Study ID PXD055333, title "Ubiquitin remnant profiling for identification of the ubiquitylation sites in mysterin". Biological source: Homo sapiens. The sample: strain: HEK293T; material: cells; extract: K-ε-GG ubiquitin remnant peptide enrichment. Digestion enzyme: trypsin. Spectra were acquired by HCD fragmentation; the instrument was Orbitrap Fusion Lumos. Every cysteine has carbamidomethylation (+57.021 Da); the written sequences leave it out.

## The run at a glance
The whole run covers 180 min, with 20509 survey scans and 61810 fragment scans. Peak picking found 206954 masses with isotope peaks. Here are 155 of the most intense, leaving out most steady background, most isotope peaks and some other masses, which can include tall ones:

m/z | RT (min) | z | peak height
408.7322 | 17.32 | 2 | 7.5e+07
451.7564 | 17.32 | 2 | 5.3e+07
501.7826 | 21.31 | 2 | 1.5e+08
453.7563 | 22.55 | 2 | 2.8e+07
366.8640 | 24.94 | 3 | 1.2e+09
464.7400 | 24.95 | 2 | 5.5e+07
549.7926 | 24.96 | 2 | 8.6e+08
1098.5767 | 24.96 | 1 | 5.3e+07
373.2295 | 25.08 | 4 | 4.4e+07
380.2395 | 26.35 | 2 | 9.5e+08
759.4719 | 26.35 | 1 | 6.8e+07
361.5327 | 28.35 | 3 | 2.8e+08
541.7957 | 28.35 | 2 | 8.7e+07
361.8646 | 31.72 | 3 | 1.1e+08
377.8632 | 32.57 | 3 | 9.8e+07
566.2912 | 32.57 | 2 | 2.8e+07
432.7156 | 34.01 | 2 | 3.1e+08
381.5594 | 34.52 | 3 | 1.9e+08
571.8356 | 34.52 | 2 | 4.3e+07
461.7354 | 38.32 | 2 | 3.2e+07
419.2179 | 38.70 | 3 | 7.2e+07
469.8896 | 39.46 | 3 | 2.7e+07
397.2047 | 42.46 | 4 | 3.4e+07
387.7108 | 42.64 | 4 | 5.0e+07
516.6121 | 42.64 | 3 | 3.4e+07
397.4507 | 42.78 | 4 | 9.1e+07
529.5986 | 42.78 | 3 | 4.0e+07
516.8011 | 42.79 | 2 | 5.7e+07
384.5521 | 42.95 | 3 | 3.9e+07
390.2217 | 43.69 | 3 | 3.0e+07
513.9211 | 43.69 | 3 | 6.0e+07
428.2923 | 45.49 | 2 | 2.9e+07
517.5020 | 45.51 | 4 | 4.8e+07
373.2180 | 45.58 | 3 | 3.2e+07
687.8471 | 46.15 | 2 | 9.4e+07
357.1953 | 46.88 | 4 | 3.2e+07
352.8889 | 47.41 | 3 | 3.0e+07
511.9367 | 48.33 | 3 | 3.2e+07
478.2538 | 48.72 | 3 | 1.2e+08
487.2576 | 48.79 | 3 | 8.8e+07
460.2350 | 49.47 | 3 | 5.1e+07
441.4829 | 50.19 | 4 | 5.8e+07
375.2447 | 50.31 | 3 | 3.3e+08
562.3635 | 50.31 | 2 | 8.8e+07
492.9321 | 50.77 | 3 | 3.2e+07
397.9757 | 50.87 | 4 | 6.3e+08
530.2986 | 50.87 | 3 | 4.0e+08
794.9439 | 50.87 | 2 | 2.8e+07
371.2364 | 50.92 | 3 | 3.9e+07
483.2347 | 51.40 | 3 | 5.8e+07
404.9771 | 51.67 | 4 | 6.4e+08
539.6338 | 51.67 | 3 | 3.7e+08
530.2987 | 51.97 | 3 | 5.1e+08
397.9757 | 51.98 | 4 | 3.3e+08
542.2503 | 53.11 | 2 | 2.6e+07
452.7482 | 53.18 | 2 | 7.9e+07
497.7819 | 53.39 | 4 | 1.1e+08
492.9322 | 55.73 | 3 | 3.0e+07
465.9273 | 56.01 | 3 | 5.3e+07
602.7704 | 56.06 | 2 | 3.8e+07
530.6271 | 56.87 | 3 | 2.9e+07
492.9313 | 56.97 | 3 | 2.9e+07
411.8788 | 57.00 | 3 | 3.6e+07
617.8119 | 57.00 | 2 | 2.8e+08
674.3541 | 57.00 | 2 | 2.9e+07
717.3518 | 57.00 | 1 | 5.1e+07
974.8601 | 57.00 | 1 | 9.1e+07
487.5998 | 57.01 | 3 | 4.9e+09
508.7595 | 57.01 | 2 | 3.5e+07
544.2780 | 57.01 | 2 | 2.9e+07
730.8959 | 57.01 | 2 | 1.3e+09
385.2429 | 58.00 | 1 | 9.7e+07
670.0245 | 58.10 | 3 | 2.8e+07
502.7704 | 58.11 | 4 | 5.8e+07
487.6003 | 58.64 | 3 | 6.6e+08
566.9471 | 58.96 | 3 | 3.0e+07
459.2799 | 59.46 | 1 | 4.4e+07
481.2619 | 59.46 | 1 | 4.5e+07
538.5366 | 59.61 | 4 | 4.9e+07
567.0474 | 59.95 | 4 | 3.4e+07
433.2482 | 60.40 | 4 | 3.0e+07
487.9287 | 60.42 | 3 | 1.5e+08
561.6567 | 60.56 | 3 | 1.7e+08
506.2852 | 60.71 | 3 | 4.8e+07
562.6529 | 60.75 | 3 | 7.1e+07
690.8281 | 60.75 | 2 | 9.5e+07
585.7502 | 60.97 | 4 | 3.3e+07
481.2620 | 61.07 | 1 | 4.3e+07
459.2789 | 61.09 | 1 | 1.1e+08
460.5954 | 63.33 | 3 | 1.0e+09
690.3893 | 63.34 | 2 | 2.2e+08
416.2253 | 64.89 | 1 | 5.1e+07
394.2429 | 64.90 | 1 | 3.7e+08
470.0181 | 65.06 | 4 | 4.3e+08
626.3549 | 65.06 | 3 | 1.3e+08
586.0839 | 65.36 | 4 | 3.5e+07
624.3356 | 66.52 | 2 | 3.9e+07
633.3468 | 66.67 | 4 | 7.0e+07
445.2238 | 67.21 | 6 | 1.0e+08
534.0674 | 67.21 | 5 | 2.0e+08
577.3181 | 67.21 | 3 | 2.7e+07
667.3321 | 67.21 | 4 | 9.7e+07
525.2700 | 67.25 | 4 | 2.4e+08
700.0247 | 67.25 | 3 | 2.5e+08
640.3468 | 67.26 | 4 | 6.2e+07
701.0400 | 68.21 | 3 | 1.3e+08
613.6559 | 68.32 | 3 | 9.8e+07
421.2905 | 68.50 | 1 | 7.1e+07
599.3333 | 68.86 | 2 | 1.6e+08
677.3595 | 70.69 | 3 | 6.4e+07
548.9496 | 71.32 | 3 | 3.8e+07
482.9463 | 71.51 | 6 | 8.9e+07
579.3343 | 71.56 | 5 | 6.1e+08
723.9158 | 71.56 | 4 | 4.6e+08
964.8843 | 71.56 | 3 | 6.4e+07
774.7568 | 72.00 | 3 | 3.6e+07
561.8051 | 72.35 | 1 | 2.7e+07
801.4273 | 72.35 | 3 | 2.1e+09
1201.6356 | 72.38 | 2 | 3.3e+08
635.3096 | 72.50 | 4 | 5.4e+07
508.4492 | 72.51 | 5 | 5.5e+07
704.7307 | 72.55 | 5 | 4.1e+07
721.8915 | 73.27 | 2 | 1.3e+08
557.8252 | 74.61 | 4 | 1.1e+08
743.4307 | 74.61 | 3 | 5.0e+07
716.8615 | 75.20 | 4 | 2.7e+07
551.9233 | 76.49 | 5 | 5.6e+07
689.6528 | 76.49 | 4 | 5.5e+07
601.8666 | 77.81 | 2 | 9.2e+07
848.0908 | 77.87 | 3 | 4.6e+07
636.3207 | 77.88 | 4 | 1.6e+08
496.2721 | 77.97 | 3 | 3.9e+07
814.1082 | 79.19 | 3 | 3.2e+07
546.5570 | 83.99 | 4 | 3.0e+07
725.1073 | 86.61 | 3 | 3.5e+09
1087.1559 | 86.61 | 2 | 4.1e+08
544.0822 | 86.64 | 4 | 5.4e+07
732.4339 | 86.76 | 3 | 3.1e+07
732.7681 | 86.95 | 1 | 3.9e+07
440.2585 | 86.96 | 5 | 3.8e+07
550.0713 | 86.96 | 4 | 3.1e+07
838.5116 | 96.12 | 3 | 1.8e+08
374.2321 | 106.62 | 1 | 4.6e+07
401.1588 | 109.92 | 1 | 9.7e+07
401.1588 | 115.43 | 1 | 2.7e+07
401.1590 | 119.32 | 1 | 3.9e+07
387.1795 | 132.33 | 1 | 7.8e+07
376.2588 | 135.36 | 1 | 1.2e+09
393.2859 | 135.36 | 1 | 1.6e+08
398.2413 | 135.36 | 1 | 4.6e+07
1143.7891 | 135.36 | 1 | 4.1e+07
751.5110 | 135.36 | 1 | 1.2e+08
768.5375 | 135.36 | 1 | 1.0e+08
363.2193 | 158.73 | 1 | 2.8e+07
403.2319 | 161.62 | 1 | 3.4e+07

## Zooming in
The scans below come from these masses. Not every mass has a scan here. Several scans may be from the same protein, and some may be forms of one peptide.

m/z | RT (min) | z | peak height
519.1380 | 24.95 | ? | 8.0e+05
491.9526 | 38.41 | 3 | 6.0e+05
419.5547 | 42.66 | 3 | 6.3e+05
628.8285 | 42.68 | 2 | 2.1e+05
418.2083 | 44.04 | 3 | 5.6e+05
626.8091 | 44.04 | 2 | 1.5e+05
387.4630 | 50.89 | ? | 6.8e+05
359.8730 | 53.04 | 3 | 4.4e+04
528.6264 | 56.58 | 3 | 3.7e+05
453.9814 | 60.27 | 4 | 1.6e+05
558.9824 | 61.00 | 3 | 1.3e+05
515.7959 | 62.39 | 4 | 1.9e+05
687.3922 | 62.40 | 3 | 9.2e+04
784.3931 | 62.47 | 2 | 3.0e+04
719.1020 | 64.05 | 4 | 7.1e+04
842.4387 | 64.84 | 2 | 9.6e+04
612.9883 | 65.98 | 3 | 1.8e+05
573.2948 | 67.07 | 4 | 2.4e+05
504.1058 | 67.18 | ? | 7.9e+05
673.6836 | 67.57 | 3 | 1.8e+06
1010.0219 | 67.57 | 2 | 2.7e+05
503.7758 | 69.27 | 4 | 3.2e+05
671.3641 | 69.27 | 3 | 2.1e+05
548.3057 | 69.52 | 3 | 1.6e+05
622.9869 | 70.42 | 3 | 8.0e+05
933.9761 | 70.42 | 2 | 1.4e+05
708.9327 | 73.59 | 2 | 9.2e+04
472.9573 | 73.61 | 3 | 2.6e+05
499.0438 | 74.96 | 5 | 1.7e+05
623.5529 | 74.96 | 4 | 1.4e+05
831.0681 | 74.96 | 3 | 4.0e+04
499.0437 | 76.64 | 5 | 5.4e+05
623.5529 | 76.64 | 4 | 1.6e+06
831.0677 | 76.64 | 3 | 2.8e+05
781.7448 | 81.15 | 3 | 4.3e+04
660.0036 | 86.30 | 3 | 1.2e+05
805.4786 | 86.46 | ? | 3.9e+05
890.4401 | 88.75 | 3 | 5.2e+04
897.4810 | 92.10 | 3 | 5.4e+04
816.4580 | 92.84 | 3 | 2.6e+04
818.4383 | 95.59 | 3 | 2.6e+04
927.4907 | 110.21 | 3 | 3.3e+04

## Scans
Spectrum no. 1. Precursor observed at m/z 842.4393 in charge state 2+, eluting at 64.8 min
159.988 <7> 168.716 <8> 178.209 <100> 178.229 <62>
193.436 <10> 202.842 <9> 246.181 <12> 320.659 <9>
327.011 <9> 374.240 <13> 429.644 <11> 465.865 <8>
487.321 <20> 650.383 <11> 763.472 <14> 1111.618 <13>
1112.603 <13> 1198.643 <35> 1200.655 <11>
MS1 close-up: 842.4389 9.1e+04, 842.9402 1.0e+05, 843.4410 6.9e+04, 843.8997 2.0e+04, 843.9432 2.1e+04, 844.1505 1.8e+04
Rank 1: GADK(+114.04)SSNFLYLQVK
Reliability: 0.99
Protein: Isoform 3 of Protein HTATIP2 (HTATIP2, Q9BUP3-3) (or a close relative)
Assigned peaks:
- y2, 246.181
- y3, 374.240
- y4, 487.321
- y5, 650.383
- y6, 763.472
- y9, 1111.618
- y10, 1198.643

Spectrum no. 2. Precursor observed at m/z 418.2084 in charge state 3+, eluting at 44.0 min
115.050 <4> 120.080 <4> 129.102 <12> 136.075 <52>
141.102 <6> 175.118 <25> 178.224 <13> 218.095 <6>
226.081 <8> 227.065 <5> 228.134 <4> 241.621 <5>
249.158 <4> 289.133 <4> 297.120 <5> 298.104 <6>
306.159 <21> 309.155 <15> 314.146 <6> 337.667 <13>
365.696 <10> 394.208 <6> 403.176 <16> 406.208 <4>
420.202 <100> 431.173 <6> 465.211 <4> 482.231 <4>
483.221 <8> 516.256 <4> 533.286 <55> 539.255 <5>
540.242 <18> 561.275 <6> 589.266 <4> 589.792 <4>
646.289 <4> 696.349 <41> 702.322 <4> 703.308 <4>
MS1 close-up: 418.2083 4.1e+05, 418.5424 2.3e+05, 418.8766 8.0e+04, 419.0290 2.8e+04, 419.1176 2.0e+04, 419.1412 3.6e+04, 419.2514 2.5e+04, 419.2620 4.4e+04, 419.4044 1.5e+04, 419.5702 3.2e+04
Rank 1: QDAK(+114.04)YLNMR
Reliability: 0.99
Protein: Vesicle-trafficking protein SEC22b (SEC22B, O75396)
Assigned peaks:
- y1, 175.118
- y2, 306.159
- y3, 420.202
- y4, 533.286
- y5, 696.349
- y2-NH3, 289.133
- y3-NH3, 403.176
- y4-NH3, 516.256
- b2-H2O, 226.081
- b2-NH3, 227.065
- b3-H2O, 297.120
- b3-NH3, 298.104
- b4-H2O, 539.255
- b4-NH3, 540.242
- b5-H2O, 702.322
- b5-NH3, 703.308
- LN internal, 228.134
- K(+114.04)Y internal, 406.208
- Y immonium, 136.075

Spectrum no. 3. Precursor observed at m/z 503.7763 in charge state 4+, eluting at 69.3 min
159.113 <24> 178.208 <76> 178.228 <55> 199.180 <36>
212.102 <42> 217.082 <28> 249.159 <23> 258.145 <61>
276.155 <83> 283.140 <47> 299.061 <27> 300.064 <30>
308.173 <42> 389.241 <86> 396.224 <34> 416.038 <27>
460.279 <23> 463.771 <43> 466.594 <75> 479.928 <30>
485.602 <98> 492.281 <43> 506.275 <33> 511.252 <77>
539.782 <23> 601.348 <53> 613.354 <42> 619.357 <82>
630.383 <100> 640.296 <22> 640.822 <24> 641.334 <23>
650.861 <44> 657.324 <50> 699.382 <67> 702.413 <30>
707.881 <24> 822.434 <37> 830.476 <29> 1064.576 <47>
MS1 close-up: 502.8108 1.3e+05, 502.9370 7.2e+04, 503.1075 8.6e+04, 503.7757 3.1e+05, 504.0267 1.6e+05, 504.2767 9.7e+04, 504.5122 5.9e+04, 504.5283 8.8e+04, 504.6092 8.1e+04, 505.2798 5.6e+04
Rank 1: GIHPTIISESFQK(+114.04)ALEK
Reliability: 0.99
Protein: T-complex protein 1 subunit delta (CCT4, P50991)
Assigned peaks:
- y2, 276.155
- y3, 389.241
- y4, 460.279
- y5, 702.413
- y6, 830.476
- y8, 1064.576
- y10^2, 640.822
- b3, 308.173
- b5, 506.275
- b6, 619.357
- y2-H2O, 258.145
- b6-H2O, 601.348

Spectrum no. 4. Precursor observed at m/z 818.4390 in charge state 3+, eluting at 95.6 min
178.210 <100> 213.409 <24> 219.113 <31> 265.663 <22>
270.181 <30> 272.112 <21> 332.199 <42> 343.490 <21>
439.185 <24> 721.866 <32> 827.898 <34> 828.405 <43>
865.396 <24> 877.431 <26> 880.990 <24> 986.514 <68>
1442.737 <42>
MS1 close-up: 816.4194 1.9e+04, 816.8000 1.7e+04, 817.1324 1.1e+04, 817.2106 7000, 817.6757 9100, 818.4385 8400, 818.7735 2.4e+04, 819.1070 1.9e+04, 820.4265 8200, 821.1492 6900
Rank 1: AFLVGIVVPDPEVMPSWAQK(+114.04)R
Reliability: 0.90
Protein: Long-chain-fatty-acid--CoA ligase 6 (ACSL6, Q9UKU0)
Assigned peaks:
- y7, 986.514
- y11, 1442.737
- y11^2, 721.866
- y13^2, 827.898
- y14^2, 877.431
- b2, 219.113
- b3, 332.199
- LVG internal, 270.181
- PDPE internal, 439.185
- y13^2 13C, 828.405

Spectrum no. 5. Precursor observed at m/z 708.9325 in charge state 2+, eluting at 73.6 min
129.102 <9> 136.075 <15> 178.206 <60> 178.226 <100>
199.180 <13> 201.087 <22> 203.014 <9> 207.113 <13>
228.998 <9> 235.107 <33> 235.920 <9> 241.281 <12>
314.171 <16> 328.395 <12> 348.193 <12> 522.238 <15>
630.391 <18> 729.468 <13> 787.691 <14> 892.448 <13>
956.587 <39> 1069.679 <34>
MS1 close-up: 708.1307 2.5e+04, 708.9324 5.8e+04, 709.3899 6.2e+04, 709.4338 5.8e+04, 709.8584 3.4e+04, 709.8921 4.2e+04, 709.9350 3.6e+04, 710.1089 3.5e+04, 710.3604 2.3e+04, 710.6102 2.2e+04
Rank 1: AYILNLVK(+114.04)QIK
Reliability: 0.98
Protein: T-complex protein 1 subunit delta (CCT4, P50991)
Assigned peaks:
- y4, 630.391
- y5, 729.468
- y7, 956.587
- y8, 1069.679
- b2, 235.107
- b3, 348.193
- y1-H2O, 129.102
- a2, 207.113
- Y immonium, 136.075

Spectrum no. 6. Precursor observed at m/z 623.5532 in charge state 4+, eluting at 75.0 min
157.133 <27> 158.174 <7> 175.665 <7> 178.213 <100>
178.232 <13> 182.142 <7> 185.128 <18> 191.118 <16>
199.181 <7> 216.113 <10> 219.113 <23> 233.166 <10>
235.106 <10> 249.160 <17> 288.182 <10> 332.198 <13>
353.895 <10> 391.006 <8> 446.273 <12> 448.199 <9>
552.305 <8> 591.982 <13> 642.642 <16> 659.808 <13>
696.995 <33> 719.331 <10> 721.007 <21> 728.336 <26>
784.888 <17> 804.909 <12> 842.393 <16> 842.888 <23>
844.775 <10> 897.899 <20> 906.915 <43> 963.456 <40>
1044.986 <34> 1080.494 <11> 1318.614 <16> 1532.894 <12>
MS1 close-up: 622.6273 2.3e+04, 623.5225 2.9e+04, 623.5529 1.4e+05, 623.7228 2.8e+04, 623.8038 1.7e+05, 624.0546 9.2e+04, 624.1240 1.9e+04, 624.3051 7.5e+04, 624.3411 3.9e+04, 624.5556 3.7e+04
Rank 1: LAFAYLEDLHSEFDEQHGKK(+114.04)
Reliability: 0.55
Runners-up: LAFAYLEDLHSEFDEQHGK(+114.04)K - 0.40
Same sequence; the site is what is uncertain.
Protein: Vesicle-trafficking protein SEC22b (SEC22B, O75396)
Assigned peaks (best match):
- y3, 446.273
- y10, 1318.614
- y10^2, 659.808
- y11^2, 728.336
- y12^2, 784.888
- y13^2, 842.393
- y14^2, 906.915
- y15^2, 963.456
- y15^3, 642.642
- y16^2, 1044.986
- y16^3, 696.995
- b2, 185.128
- b3, 332.198
- y11-H2O^2, 719.331
- y14-H2O^2, 897.899
- a2, 157.133
- AF-CO internal, 191.118
- AF internal, 219.113
- y13^2 13C, 842.888

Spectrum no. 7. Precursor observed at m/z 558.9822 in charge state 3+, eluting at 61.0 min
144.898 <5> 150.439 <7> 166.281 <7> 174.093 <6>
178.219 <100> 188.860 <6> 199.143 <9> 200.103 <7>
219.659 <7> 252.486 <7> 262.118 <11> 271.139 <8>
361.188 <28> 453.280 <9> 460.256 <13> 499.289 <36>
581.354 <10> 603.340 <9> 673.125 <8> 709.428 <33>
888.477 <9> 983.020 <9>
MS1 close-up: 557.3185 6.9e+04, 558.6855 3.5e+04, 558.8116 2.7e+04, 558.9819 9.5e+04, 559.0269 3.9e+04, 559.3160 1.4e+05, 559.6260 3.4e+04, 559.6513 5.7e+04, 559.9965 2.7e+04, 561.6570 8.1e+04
Rank 1: AQGWAPLK(+114.04)PLPPSAK
Reliability: 0.90
Protein: Copine-1 (CPNE1, Q99829)
Assigned peaks:
- y5, 499.289
- y7, 709.428
- y10^2, 581.354
- b2, 200.103
- PLK(+114.04) internal, 453.280

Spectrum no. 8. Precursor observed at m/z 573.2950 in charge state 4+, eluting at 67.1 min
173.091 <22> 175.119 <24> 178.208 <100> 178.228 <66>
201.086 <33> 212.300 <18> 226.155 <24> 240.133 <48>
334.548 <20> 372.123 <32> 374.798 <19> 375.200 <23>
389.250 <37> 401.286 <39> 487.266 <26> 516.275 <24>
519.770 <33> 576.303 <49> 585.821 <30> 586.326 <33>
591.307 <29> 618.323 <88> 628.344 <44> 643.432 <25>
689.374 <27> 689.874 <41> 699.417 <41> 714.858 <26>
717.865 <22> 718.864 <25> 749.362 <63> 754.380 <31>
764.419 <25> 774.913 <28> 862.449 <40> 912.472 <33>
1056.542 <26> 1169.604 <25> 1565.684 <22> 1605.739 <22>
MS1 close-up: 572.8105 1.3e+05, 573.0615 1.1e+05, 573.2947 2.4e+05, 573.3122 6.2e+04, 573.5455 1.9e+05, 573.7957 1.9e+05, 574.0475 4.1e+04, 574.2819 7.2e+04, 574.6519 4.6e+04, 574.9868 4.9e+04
Rank 1: EKPKPTPDYLMQLMNDK(+114.04)K
Reliability: 0.85
Protein: KH domain-containing RNA-binding protein QKI (QKI, Q96PU8)
Assigned peaks:
- y2, 389.250
- y4, 618.323
- y5, 749.362
- y6, 862.449
- b9, 1056.542
- b10, 1169.604
- b12^2, 714.858
- b2-H2O, 240.133
- b9-H2O^2, 519.770
- b10-H2O^2, 576.303

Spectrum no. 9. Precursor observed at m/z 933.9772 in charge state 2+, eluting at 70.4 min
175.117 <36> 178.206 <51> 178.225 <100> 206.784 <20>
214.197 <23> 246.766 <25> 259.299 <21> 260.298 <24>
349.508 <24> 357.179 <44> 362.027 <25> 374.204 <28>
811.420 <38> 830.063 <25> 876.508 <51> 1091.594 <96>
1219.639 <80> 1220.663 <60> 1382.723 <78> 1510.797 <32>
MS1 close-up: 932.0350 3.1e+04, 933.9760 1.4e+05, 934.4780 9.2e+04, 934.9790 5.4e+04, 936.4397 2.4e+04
Rank 1: DLQQYQSQAK(+114.04)QLFR
Reliability: 0.90
Protein: Vesicle-trafficking protein SEC22b (SEC22B, O75396)
Assigned peaks:
- y1, 175.117
- y6, 876.508
- y8, 1091.594
- y9, 1219.639
- y10, 1382.723
- y11, 1510.797
- b3, 357.179
- y12-NH3^2, 811.420

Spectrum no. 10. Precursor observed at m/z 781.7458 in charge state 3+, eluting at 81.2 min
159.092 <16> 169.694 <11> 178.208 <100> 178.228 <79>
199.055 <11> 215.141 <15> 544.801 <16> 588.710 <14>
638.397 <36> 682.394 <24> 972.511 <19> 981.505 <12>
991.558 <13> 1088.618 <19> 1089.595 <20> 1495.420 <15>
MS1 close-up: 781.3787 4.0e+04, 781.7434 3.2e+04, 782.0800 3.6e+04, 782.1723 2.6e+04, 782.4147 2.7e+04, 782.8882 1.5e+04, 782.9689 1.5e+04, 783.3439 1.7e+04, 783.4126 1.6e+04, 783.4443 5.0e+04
Rank 1: no reliable match

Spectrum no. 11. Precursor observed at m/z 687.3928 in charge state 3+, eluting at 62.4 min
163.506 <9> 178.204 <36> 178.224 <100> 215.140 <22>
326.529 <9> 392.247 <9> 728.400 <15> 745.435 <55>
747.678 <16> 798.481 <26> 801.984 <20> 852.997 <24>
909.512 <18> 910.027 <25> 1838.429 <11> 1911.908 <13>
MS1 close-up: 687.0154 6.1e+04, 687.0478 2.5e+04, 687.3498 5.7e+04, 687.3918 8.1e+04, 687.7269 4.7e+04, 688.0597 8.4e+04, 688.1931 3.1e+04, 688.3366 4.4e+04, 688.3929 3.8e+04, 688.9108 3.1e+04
Rank 1: EINTILK(+114.04)AQHPNIVTVR
Reliability: 0.90
Protein: Cyclin-dependent kinase 11A (CDK11A, Q9UQ88) (or a close relative)
Assigned peaks:
- y7, 798.481
- y12^2, 745.435
- y13^2, 801.984
- y15^2, 909.512
- b12-H2O^2, 728.400
- a2, 215.140

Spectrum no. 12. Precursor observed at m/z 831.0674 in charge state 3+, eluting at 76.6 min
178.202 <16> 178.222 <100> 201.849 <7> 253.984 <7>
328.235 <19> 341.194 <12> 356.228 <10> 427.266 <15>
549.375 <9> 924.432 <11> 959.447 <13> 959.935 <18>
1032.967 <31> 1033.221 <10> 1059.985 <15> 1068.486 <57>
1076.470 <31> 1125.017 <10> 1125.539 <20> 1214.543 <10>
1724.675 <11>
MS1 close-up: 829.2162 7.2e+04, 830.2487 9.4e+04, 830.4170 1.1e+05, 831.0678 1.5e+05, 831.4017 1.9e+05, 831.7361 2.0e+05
Rank 1: K(+114.04)LAFAYLEDLHSEFDEQHGK
Reliability: 0.90
Protein: Vesicle-trafficking protein SEC22b (SEC22B, O75396)
Assigned peaks:
- y3, 341.194
- y9, 1076.470
- y16^2, 959.447
- y17^2, 1032.967
- y18^2, 1068.486
- y19^2, 1125.017
- b2, 356.228
- b3, 427.266
- y18-NH3^2, 1059.985
- a2, 328.235

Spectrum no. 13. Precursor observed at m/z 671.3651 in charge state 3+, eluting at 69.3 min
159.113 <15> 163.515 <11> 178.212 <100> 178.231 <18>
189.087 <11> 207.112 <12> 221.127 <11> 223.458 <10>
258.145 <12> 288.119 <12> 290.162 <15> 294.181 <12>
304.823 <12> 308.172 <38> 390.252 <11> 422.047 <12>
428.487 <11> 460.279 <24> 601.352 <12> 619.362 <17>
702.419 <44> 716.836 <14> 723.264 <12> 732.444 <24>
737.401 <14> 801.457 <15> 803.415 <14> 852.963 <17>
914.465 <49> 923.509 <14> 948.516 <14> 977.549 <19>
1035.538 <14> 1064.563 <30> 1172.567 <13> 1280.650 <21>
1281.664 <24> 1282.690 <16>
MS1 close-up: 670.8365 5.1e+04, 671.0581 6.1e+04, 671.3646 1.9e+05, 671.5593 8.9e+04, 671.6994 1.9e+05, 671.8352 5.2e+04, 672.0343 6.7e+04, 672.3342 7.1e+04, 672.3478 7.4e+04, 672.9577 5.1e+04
Same neutral mass as scan 3, in a different charge state and at about the same time. The peaks in common include that scan's b3, b6, y4, y5 and y8.
Rank 1: GIHPTIISESFQK(+114.04)ALEK
Reliability: 0.90
Protein: T-complex protein 1 subunit delta (CCT4, P50991)
Assigned peaks:
- y4, 460.279
- y5, 702.419
- y7, 977.549
- y8, 1064.563
- y10, 1280.650
- y14^2, 852.963
- b3, 308.172
- b6, 619.362
- b7, 732.444
- b9, 948.516
- b10, 1035.538
- y2-H2O, 258.145
- b3-H2O, 290.162
- b6-H2O, 601.352
- b8-H2O, 801.457
- b14-H2O^2, 803.415
- y10 13C, 1281.664

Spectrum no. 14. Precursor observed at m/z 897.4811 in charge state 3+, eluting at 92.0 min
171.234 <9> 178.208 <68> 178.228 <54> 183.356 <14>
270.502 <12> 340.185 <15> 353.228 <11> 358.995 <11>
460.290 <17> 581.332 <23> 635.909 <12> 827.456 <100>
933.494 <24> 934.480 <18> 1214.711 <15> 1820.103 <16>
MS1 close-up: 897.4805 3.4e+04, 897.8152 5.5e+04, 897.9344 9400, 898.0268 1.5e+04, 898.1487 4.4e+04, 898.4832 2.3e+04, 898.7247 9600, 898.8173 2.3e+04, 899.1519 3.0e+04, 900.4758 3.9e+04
Rank 1: LMPLEAGIPDPPNMSAELIQLK(+114.04)AK
Reliability: 0.45
Runners-up: LMPLEAGIPDPPNMSAELIQLKAK(+114.04) - 0.10
Same sequence; the site is what is uncertain.
Protein: TATA-binding protein-associated factor 172 (BTAF1, O14981), if the peptide is right
Assigned peaks (best match):
- y3, 460.290
- y10, 1214.711
- y14^2, 827.456
- y16^2, 933.494
- PLE internal, 340.185
- PLEAGI internal, 581.332

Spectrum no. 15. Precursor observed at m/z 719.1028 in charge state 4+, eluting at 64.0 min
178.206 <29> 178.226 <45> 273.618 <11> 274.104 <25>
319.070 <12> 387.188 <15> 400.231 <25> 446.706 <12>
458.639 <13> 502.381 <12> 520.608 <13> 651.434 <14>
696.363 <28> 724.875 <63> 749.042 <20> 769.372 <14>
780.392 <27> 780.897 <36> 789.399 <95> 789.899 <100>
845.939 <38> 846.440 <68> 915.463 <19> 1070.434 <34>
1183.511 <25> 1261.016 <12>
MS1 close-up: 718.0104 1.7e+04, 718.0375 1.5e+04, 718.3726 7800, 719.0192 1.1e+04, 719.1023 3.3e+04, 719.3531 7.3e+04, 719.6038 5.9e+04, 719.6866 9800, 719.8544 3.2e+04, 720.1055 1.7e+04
Rank 1: SGELQGGPDDNLIEGGGTK(+114.04)FVCKPGAR
Reliability: 0.70
Runners-up: SGELQGGPDDNLIEGGGTKFVCK(+114.04)PGAR - 0.15
Same sequence; the site is what is uncertain.
Protein: Exocyst complex component 4 (EXOC4, Q96A65)
Assigned peaks (best match):
- y4, 400.231
- y12^2, 696.363
- y13^2, 724.875
- y14^2, 789.399
- y15^2, 845.939
- y20^3, 749.042
- b3, 274.104
- b4, 387.188
- b11, 1070.434
- b12, 1183.511
- y14-H2O^2, 780.392
- y14-H2O^2 13C, 780.897
- y14^2 13C, 789.899
- y15^2 13C, 846.440

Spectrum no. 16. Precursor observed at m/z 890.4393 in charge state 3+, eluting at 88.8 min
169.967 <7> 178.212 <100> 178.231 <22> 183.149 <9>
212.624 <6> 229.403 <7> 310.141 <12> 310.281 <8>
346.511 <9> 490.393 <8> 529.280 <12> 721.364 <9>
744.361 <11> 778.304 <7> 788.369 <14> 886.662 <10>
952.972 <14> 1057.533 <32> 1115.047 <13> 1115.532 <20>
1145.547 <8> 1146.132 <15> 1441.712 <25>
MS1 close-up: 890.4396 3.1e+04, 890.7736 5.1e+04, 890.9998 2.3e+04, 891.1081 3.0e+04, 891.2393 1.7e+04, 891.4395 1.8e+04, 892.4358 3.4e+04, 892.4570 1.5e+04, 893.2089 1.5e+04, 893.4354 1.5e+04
Rank 1: ETPLPIDPSMFPTWPAK(+114.04)SEQQR
Reliability: 0.60
Protein: Cyclin-dependent kinase 11A (CDK11A, Q9UQ88) (or a close relative), if the peptide is right
Assigned peaks:
- y8, 1057.533
- y8^2, 529.280
- y11, 1441.712
- y11^2, 721.364
- y18^2, 1115.047
- b3-H2O, 310.141

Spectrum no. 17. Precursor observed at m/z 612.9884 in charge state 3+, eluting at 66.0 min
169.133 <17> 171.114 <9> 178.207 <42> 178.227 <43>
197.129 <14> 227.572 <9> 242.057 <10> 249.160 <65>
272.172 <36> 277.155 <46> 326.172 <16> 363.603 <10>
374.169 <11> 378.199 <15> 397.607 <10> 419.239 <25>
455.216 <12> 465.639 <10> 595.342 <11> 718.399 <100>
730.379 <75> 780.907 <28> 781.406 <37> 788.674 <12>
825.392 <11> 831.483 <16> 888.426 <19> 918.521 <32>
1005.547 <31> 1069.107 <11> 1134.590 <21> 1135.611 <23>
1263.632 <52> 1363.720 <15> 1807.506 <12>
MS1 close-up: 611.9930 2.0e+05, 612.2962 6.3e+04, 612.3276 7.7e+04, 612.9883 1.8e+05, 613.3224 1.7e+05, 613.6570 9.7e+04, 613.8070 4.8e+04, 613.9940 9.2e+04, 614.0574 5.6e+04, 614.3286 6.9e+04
Rank 1: IYTPVEESSIGK(+114.04)FPR
Reliability: 0.99
Protein: Anaphase-promoting complex subunit 10 (ANAPC10, Q9UM13)
Assigned peaks:
- y2, 272.172
- y3, 419.239
- y5, 718.399
- y6, 831.483
- y7, 918.521
- y8, 1005.547
- y9, 1134.590
- y10, 1263.632
- y12^2, 730.379
- y13^2, 780.907
- b2, 277.155
- b3, 378.199
- a2, 249.160
- PV-CO internal, 169.133
- IG internal, 171.114
- PV internal, 197.129
- PVE internal, 326.172
- PVEE internal, 455.216
- y13^2 13C, 781.406

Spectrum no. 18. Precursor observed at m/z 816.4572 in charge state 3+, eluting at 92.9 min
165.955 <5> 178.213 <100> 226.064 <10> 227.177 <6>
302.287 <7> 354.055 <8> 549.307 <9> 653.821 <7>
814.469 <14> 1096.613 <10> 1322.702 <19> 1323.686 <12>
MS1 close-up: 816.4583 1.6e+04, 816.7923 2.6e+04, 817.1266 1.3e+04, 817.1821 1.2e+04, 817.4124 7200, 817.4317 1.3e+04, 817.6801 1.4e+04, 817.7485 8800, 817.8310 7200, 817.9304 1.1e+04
Rank 1: ILIMDVIEVVPEPGQPLTK(+114.04)NK
Reliability: 0.55
Protein: Cleavage and polyadenylation specificity factor subunit 1 (CPSF1, Q10570), if the peptide is right
Assigned peaks:
- y6, 814.469
- y9, 1096.613
- y11, 1322.702
- b2, 227.177

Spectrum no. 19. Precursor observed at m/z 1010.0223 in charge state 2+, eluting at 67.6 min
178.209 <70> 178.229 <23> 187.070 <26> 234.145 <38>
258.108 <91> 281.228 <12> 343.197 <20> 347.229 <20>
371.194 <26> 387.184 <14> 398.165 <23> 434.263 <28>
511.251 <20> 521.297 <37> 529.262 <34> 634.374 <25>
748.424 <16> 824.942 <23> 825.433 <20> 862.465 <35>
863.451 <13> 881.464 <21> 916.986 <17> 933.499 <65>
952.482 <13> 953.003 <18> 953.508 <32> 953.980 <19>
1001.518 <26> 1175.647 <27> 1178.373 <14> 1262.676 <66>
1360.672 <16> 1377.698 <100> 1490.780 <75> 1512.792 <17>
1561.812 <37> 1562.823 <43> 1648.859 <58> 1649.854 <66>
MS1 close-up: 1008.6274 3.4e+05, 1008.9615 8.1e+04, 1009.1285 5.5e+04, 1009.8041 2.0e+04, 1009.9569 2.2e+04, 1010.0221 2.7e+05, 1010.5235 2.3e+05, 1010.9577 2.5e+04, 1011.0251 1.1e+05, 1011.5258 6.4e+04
Rank 1: GEALSALDSK(+114.04)ANNLSSLSK
Reliability: 0.99
Protein: Vesicle-trafficking protein SEC22b (SEC22B, O75396)
Assigned peaks:
- y2, 234.145
- y3, 347.229
- y4, 434.263
- y5, 521.297
- y6, 634.374
- y7, 748.424
- y8, 862.465
- y9, 933.499
- y10, 1175.647
- y11, 1262.676
- y12, 1377.698
- y13, 1490.780
- y14, 1561.812
- y15, 1648.859
- y15^2, 824.942
- y16^2, 881.464
- y17^2, 916.986
- b2, 187.070
- b3, 258.108
- b4, 371.194
- b6, 529.262
- y12-NH3, 1360.672
- b6-H2O, 511.251
- a4, 343.197
- precursor-NH3^2, 1001.518
- y14 13C, 1562.823
- y15 13C, 1649.854

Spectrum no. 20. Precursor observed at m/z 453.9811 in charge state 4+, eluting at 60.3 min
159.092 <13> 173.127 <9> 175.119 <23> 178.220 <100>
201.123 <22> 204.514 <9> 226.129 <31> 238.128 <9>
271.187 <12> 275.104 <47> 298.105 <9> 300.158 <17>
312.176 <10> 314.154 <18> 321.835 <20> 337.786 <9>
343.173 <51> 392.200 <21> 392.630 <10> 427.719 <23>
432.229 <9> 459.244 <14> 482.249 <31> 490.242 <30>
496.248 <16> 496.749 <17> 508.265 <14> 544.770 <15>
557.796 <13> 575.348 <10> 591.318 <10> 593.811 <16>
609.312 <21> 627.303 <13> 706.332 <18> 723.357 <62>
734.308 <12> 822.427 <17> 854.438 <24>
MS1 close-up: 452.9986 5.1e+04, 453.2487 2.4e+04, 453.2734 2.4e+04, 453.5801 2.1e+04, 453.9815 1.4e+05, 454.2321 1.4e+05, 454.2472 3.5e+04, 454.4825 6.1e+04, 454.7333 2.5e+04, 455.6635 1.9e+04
Rank 1: RADFHVGAHVNTFWR
Reliability: 0.99
Protein: Cleavage and polyadenylation specificity factor subunit 1 (CPSF1, Q10570)
Assigned peaks:
- y1, 175.119
- y3, 508.265
- y4, 609.312
- y5, 723.357
- y6, 822.427
- y10^2, 593.811
- b3, 343.173
- b4, 490.242
- b5, 627.303
- b5^2, 314.154
- b7^2, 392.200
- b8, 854.438
- b8^2, 427.719
- b9^2, 496.248
- y5-NH3, 706.332
- W immonium, 159.092
- b9^2 13C, 496.749

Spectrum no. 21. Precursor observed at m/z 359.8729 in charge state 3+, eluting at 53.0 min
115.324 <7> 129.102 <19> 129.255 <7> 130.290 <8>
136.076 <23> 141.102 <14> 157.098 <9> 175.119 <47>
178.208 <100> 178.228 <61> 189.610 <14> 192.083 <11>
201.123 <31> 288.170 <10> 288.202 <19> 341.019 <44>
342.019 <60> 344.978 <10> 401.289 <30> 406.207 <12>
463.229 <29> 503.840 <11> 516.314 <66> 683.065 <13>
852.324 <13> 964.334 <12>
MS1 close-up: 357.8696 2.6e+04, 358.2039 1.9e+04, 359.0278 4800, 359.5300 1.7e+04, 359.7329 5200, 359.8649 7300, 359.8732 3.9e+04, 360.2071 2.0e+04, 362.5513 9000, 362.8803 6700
Rank 1: K(+114.04)YGVDLIR
Reliability: 0.95
Protein: WD repeat-containing protein 82 (WDR82, Q6UXN9)
Assigned peaks:
- y1, 175.119
- y2, 288.202
- y3, 401.289
- y4, 516.314
- b2, 406.207
- b3, 463.229
- Y immonium, 136.076

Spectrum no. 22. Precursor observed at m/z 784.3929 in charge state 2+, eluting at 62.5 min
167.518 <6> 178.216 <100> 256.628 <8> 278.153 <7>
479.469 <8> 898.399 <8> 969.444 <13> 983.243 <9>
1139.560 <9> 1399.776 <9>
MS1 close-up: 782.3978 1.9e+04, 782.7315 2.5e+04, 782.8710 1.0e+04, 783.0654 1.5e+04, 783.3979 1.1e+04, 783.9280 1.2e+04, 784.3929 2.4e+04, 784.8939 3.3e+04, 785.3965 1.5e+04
Rank 1: ISDLGLACDFSK(+114.04)K
Reliability: 0.85
Runners-up: ISDLGLACDFSKK(+114.04) - 0.05
Same sequence; the site is what is uncertain.
Protein: Beta-adrenergic receptor kinase 1 (GRK2, P25098) (or a close relative)
Assigned peaks (best match):
- y6, 898.399
- y7, 969.444
- y9, 1139.560

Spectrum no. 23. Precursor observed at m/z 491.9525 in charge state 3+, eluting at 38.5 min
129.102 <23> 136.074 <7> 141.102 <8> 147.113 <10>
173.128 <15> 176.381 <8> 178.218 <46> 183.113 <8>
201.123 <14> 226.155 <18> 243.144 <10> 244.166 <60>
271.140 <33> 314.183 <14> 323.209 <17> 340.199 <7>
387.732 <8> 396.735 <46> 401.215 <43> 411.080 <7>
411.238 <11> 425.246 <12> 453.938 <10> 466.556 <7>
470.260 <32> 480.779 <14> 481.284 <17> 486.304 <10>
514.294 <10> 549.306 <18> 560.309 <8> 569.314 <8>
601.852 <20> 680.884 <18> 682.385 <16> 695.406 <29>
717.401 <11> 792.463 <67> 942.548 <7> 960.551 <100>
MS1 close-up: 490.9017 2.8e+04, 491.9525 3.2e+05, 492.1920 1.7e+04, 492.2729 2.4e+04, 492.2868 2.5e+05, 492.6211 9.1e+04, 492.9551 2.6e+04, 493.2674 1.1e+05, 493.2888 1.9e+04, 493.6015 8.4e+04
Rank 1: none found

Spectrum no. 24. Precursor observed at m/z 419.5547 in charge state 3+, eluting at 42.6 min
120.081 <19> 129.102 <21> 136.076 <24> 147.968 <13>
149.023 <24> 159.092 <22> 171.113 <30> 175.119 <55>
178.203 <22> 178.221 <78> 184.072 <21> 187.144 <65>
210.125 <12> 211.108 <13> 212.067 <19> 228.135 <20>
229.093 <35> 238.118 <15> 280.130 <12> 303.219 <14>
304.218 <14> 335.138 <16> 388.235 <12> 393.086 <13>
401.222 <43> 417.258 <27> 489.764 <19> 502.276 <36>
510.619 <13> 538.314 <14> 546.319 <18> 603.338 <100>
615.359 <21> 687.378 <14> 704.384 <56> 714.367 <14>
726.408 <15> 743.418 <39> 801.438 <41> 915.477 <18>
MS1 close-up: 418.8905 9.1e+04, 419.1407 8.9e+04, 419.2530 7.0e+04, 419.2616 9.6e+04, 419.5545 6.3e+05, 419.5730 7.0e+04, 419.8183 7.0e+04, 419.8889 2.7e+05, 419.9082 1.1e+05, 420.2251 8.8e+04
Rank 1: NNLNPTWK(+114.04)R
Reliability: 0.99
Protein: Copine-1 (CPNE1, Q99829)
Assigned peaks:
- y1, 175.119
- y2, 417.258
- y3, 603.338
- y4, 704.384
- y5, 801.438
- y5^2, 401.222
- y6, 915.477
- b2, 229.093
- b2-NH3, 212.067
- W immonium, 159.092

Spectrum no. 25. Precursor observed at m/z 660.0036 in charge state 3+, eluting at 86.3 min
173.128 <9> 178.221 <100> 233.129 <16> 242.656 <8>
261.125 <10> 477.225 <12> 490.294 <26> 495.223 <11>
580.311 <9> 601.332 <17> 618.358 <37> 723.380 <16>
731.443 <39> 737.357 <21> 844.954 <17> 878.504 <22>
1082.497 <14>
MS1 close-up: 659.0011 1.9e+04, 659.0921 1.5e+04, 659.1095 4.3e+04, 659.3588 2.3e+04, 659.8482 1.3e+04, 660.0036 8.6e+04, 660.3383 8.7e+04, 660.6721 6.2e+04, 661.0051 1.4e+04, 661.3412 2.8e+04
Rank 1: PYSFIEFDTFIQK(+114.04)TK
Reliability: 0.95
Protein: Vesicle-trafficking protein SEC22b (SEC22B, O75396)
Assigned peaks:
- y3, 490.294
- y4, 618.358
- y5, 731.443
- y6, 878.504
- b2, 261.125
- b4, 495.223
- b6, 737.357
- y4-NH3, 601.332
- b9-H2O, 1082.497
- a2, 233.129

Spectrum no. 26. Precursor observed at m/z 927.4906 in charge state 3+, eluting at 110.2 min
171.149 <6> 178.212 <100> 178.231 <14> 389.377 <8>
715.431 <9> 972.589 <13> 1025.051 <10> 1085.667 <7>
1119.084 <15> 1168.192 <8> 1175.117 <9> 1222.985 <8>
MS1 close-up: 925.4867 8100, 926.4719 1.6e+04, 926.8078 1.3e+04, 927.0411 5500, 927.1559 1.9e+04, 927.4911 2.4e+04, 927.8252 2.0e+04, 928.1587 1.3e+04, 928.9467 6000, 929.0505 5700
Rank 1: AATSTLSVCDFLGEK(+114.04)IASVLGISTPK selected as M+1
Reliability: 0.60
Protein: Protein FAM177A1 (FAM177A1, Q8N128), if the peptide is right
Assigned peaks:
- y7, 715.431
- y10, 972.589
- y11, 1085.667
- y18^2, 1025.051

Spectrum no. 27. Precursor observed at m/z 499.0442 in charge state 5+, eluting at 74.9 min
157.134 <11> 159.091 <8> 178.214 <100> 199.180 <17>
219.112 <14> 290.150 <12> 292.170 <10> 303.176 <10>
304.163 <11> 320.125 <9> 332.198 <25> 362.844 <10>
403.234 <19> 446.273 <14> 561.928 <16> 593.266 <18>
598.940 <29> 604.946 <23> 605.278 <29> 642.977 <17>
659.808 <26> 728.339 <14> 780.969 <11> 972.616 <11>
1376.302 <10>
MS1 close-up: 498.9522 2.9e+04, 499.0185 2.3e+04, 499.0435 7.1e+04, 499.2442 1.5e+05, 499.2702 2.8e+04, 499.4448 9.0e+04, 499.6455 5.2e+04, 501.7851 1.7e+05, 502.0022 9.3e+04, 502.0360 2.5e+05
Rank 1: LAFAYLEDLHSEFDEQHGK(+114.04)K
Reliability: 0.80
Runners-up: LAFAYLEDLHSEFDEQHGKK(+114.04) - 0.10
Same sequence; the site is what is uncertain.
Protein: Vesicle-trafficking protein SEC22b (SEC22B, O75396)
Assigned peaks (best match):
- y3, 446.273
- y4^2, 292.170
- y10^2, 659.808
- y11^2, 728.339
- y13^3, 561.928
- y14^3, 604.946
- b3, 332.198
- b4, 403.234
- a2, 157.134
- AFA internal, 290.150
- y14^3 13C, 605.278

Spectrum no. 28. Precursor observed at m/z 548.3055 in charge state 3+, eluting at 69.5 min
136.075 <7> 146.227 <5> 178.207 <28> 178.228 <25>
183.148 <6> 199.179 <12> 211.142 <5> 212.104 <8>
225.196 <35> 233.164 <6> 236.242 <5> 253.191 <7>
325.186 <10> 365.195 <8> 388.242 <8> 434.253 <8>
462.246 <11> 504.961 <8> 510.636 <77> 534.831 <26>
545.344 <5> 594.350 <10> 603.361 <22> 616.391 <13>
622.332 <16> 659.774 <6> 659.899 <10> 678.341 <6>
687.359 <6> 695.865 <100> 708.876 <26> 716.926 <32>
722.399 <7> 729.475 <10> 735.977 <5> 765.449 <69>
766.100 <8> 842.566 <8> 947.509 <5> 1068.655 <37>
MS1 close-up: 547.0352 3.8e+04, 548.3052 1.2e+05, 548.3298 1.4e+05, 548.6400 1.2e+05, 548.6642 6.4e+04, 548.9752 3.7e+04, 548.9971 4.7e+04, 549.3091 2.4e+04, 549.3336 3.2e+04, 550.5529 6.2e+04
Rank 1: MLCAVLEPALNVKGK
Reliability: 0.60
Protein: Ras/Rap GTPase-activating protein SynGAP (SYNGAP1, Q96PV0), if the peptide is right
Assigned peaks:
- y5, 545.344
- y7, 729.475
- y10, 1068.655
- y10^2, 534.831

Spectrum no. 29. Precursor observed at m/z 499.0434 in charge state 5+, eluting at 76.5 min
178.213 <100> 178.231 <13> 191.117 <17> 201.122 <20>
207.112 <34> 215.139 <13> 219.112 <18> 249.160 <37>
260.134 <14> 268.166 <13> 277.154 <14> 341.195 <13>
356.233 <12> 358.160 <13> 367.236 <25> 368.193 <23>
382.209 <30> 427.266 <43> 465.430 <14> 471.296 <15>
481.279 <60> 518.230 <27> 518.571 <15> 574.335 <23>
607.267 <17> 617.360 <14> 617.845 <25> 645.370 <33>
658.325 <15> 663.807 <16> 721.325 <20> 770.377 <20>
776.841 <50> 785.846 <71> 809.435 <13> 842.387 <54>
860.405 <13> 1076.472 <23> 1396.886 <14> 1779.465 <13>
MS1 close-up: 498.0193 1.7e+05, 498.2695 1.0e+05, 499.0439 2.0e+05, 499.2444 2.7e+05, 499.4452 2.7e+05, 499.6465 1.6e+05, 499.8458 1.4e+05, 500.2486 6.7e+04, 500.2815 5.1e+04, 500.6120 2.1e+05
Same neutral mass as scan 12, at another charge and at about the same time. The peaks in common include scan 12's b2, b3, y3 and y9.
Rank 1: K(+114.04)LAFAYLEDLHSEFDEQHGK
Reliability: 0.99
Protein: Vesicle-trafficking protein SEC22b (SEC22B, O75396)
Assigned peaks:
- y3, 341.195
- y7, 860.405
- y9, 1076.472
- y10^2, 607.267
- y11^2, 663.807
- y12^2, 721.325
- y13^2, 785.846
- y14^2, 842.387
- b2, 356.233
- b3, 427.266
- b4, 574.335
- b5, 645.370
- y13-H2O^2, 776.841
- LED internal, 358.160

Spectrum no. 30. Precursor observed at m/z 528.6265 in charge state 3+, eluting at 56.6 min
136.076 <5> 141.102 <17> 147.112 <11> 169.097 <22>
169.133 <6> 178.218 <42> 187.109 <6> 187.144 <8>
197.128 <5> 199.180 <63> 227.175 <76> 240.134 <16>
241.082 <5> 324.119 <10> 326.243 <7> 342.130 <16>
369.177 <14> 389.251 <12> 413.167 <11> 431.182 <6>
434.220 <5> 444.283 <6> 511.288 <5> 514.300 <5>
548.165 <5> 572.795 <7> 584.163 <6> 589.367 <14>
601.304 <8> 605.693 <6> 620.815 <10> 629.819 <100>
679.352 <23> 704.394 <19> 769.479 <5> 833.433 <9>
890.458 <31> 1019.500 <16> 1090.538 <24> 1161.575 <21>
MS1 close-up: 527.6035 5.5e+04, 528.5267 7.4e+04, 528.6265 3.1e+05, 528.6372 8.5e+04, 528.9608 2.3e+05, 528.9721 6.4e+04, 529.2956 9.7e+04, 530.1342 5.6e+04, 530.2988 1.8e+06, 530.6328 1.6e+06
Rank 1: LLVPAAEGEDSLK(+114.04)K
Reliability: 0.98
Protein: KH domain-containing RNA-binding protein QKI (QKI, Q96PU8)
Assigned peaks:
- y1, 147.112
- y2, 389.251
- y4, 589.367
- y5, 704.394
- y6, 833.433
- y7, 890.458
- y8, 1019.500
- y9, 1090.538
- y10, 1161.575
- y11^2, 629.819
- y12^2, 679.352
- b2, 227.175
- b3, 326.243
- y11-H2O^2, 620.815
- a2, 199.180
- PA-CO internal, 141.102
- PA internal, 169.097
- VP-CO internal, 169.133
- VP internal, 197.128
- PAA internal, 240.134
- PAAE internal, 369.177

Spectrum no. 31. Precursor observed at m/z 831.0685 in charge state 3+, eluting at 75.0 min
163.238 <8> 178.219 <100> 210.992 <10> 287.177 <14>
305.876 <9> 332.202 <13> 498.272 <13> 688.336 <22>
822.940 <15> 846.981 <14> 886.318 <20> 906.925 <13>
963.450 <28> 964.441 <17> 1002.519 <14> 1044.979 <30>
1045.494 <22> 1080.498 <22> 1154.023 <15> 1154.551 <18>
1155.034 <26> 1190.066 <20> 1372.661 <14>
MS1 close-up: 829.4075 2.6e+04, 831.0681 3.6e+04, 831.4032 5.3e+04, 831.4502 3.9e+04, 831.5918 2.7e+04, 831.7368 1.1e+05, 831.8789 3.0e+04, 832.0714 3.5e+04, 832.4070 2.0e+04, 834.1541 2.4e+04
Rank 1: LAFAYLEDLHSEFDEQHGK(+114.04)K
Reliability: 0.70
Runners-up: LAFAYLEDLHSEFDEQHGKK(+114.04) - 0.20
Same sequence; the site is what is uncertain.
Protein: Vesicle-trafficking protein SEC22b (SEC22B, O75396)
Assigned peaks (best match):
- y14^2, 906.925
- y15^2, 963.450
- y16^2, 1044.979
- y17^2, 1080.498
- y18^2, 1154.023
- b3, 332.202

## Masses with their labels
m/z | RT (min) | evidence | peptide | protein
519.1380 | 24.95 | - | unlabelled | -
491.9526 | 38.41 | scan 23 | unlabelled | -
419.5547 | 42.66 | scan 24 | NNLNPTWK(+114.04)R | CPNE1
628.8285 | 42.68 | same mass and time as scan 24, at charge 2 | NNLNPTWK(+114.04)R | CPNE1
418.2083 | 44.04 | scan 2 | QDAK(+114.04)YLNMR | SEC22B
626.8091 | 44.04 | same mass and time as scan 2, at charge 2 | QDAK(+114.04)YLNMR | SEC22B
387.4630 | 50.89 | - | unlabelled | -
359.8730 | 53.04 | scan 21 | K(+114.04)YGVDLIR | WDR82
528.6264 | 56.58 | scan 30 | LLVPAAEGEDSLK(+114.04)K | QKI
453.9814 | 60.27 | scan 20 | RADFHVGAHVNTFWR | CPSF1
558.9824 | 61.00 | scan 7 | AQGWAPLK(+114.04)PLPPSAK | CPNE1
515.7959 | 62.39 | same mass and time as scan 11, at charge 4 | EINTILK(+114.04)AQHPNIVTVR | CDK11A (or a close relative)
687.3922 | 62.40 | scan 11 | EINTILK(+114.04)AQHPNIVTVR | CDK11A (or a close relative)
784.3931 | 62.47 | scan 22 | ISDLGLACDFSK(+114.04)K (site uncertain) | GRK2 (or a close relative)
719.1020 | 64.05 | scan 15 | SGELQGGPDDNLIEGGGTK(+114.04)FVCKPGAR (site uncertain) | EXOC4
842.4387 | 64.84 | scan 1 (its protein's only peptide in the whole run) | GADK(+114.04)SSNFLYLQVK | HTATIP2 (or a close relative) (rests on one peptide)
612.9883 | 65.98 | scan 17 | IYTPVEESSIGK(+114.04)FPR | ANAPC10
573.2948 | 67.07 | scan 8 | EKPKPTPDYLMQLMNDK(+114.04)K | QKI
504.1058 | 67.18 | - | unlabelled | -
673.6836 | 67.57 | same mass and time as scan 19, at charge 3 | GEALSALDSK(+114.04)ANNLSSLSK | SEC22B
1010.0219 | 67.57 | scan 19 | GEALSALDSK(+114.04)ANNLSSLSK | SEC22B
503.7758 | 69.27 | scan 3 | GIHPTIISESFQK(+114.04)ALEK | CCT4
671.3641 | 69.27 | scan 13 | GIHPTIISESFQK(+114.04)ALEK | CCT4
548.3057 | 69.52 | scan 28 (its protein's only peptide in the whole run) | MLCAVLEPALNVKGK (uncertain) | SYNGAP1, if the peptide is right (rests on one peptide)
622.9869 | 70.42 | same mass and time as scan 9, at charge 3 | DLQQYQSQAK(+114.04)QLFR | SEC22B
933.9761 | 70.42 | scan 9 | DLQQYQSQAK(+114.04)QLFR | SEC22B
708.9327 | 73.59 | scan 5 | AYILNLVK(+114.04)QIK | CCT4
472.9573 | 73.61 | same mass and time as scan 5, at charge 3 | AYILNLVK(+114.04)QIK | CCT4
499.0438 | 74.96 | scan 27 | LAFAYLEDLHSEFDEQHGK(+114.04)K (site uncertain) | SEC22B
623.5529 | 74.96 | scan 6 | LAFAYLEDLHSEFDEQHGKK(+114.04) (site uncertain) | SEC22B
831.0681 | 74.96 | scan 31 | LAFAYLEDLHSEFDEQHGK(+114.04)K (site uncertain) | SEC22B
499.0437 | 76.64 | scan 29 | K(+114.04)LAFAYLEDLHSEFDEQHGK | SEC22B
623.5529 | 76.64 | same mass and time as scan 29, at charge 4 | K(+114.04)LAFAYLEDLHSEFDEQHGK | SEC22B
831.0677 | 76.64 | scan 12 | K(+114.04)LAFAYLEDLHSEFDEQHGK | SEC22B
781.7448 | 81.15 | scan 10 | unlabelled | -
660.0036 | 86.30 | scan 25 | PYSFIEFDTFIQK(+114.04)TK | SEC22B
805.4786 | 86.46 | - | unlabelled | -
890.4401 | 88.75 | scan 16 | ETPLPIDPSMFPTWPAK(+114.04)SEQQR (uncertain) | CDK11A (or a close relative), if the peptide is right
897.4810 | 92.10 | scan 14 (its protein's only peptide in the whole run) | LMPLEAGIPDPPNMSAELIQLK(+114.04)AK (only a guess) | BTAF1, if the peptide is right (rests on one peptide)
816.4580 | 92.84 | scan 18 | ILIMDVIEVVPEPGQPLTK(+114.04)NK (uncertain) | CPSF1, if the peptide is right
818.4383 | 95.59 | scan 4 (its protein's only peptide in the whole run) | AFLVGIVVPDPEVMPSWAQK(+114.04)R | ACSL6 (rests on one peptide)
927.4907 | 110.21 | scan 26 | AATSTLSVCDFLGEK(+114.04)IASVLGISTPK selected as M+1 (uncertain) | FAM177A1, if the peptide is right

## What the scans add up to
- Scans 2, 6, 9, 12, 19, 25, 27, 29 and 31: 6 peptides of Vesicle-trafficking protein SEC22b (SEC22B, O75396). These scans cover residues 29-42, 82-102, 109-123, 160-178 and 182-190 of its 215 residues.
- Scans 3, 5 and 13: 2 peptides of T-complex protein 1 subunit delta (CCT4, P50991). These scans cover residues 127-143 and 281-291 of its 539 residues.
- Scans 7 and 24: 2 peptides of Copine-1 (CPNE1, Q99829). These scans cover residues 183-191 and 515-529 of its 537 residues.
- Scans 8 and 30: 2 peptides of KH domain-containing RNA-binding protein QKI (QKI, Q96PU8). These scans cover residues 9-26 and 178-191 of its 341 residues.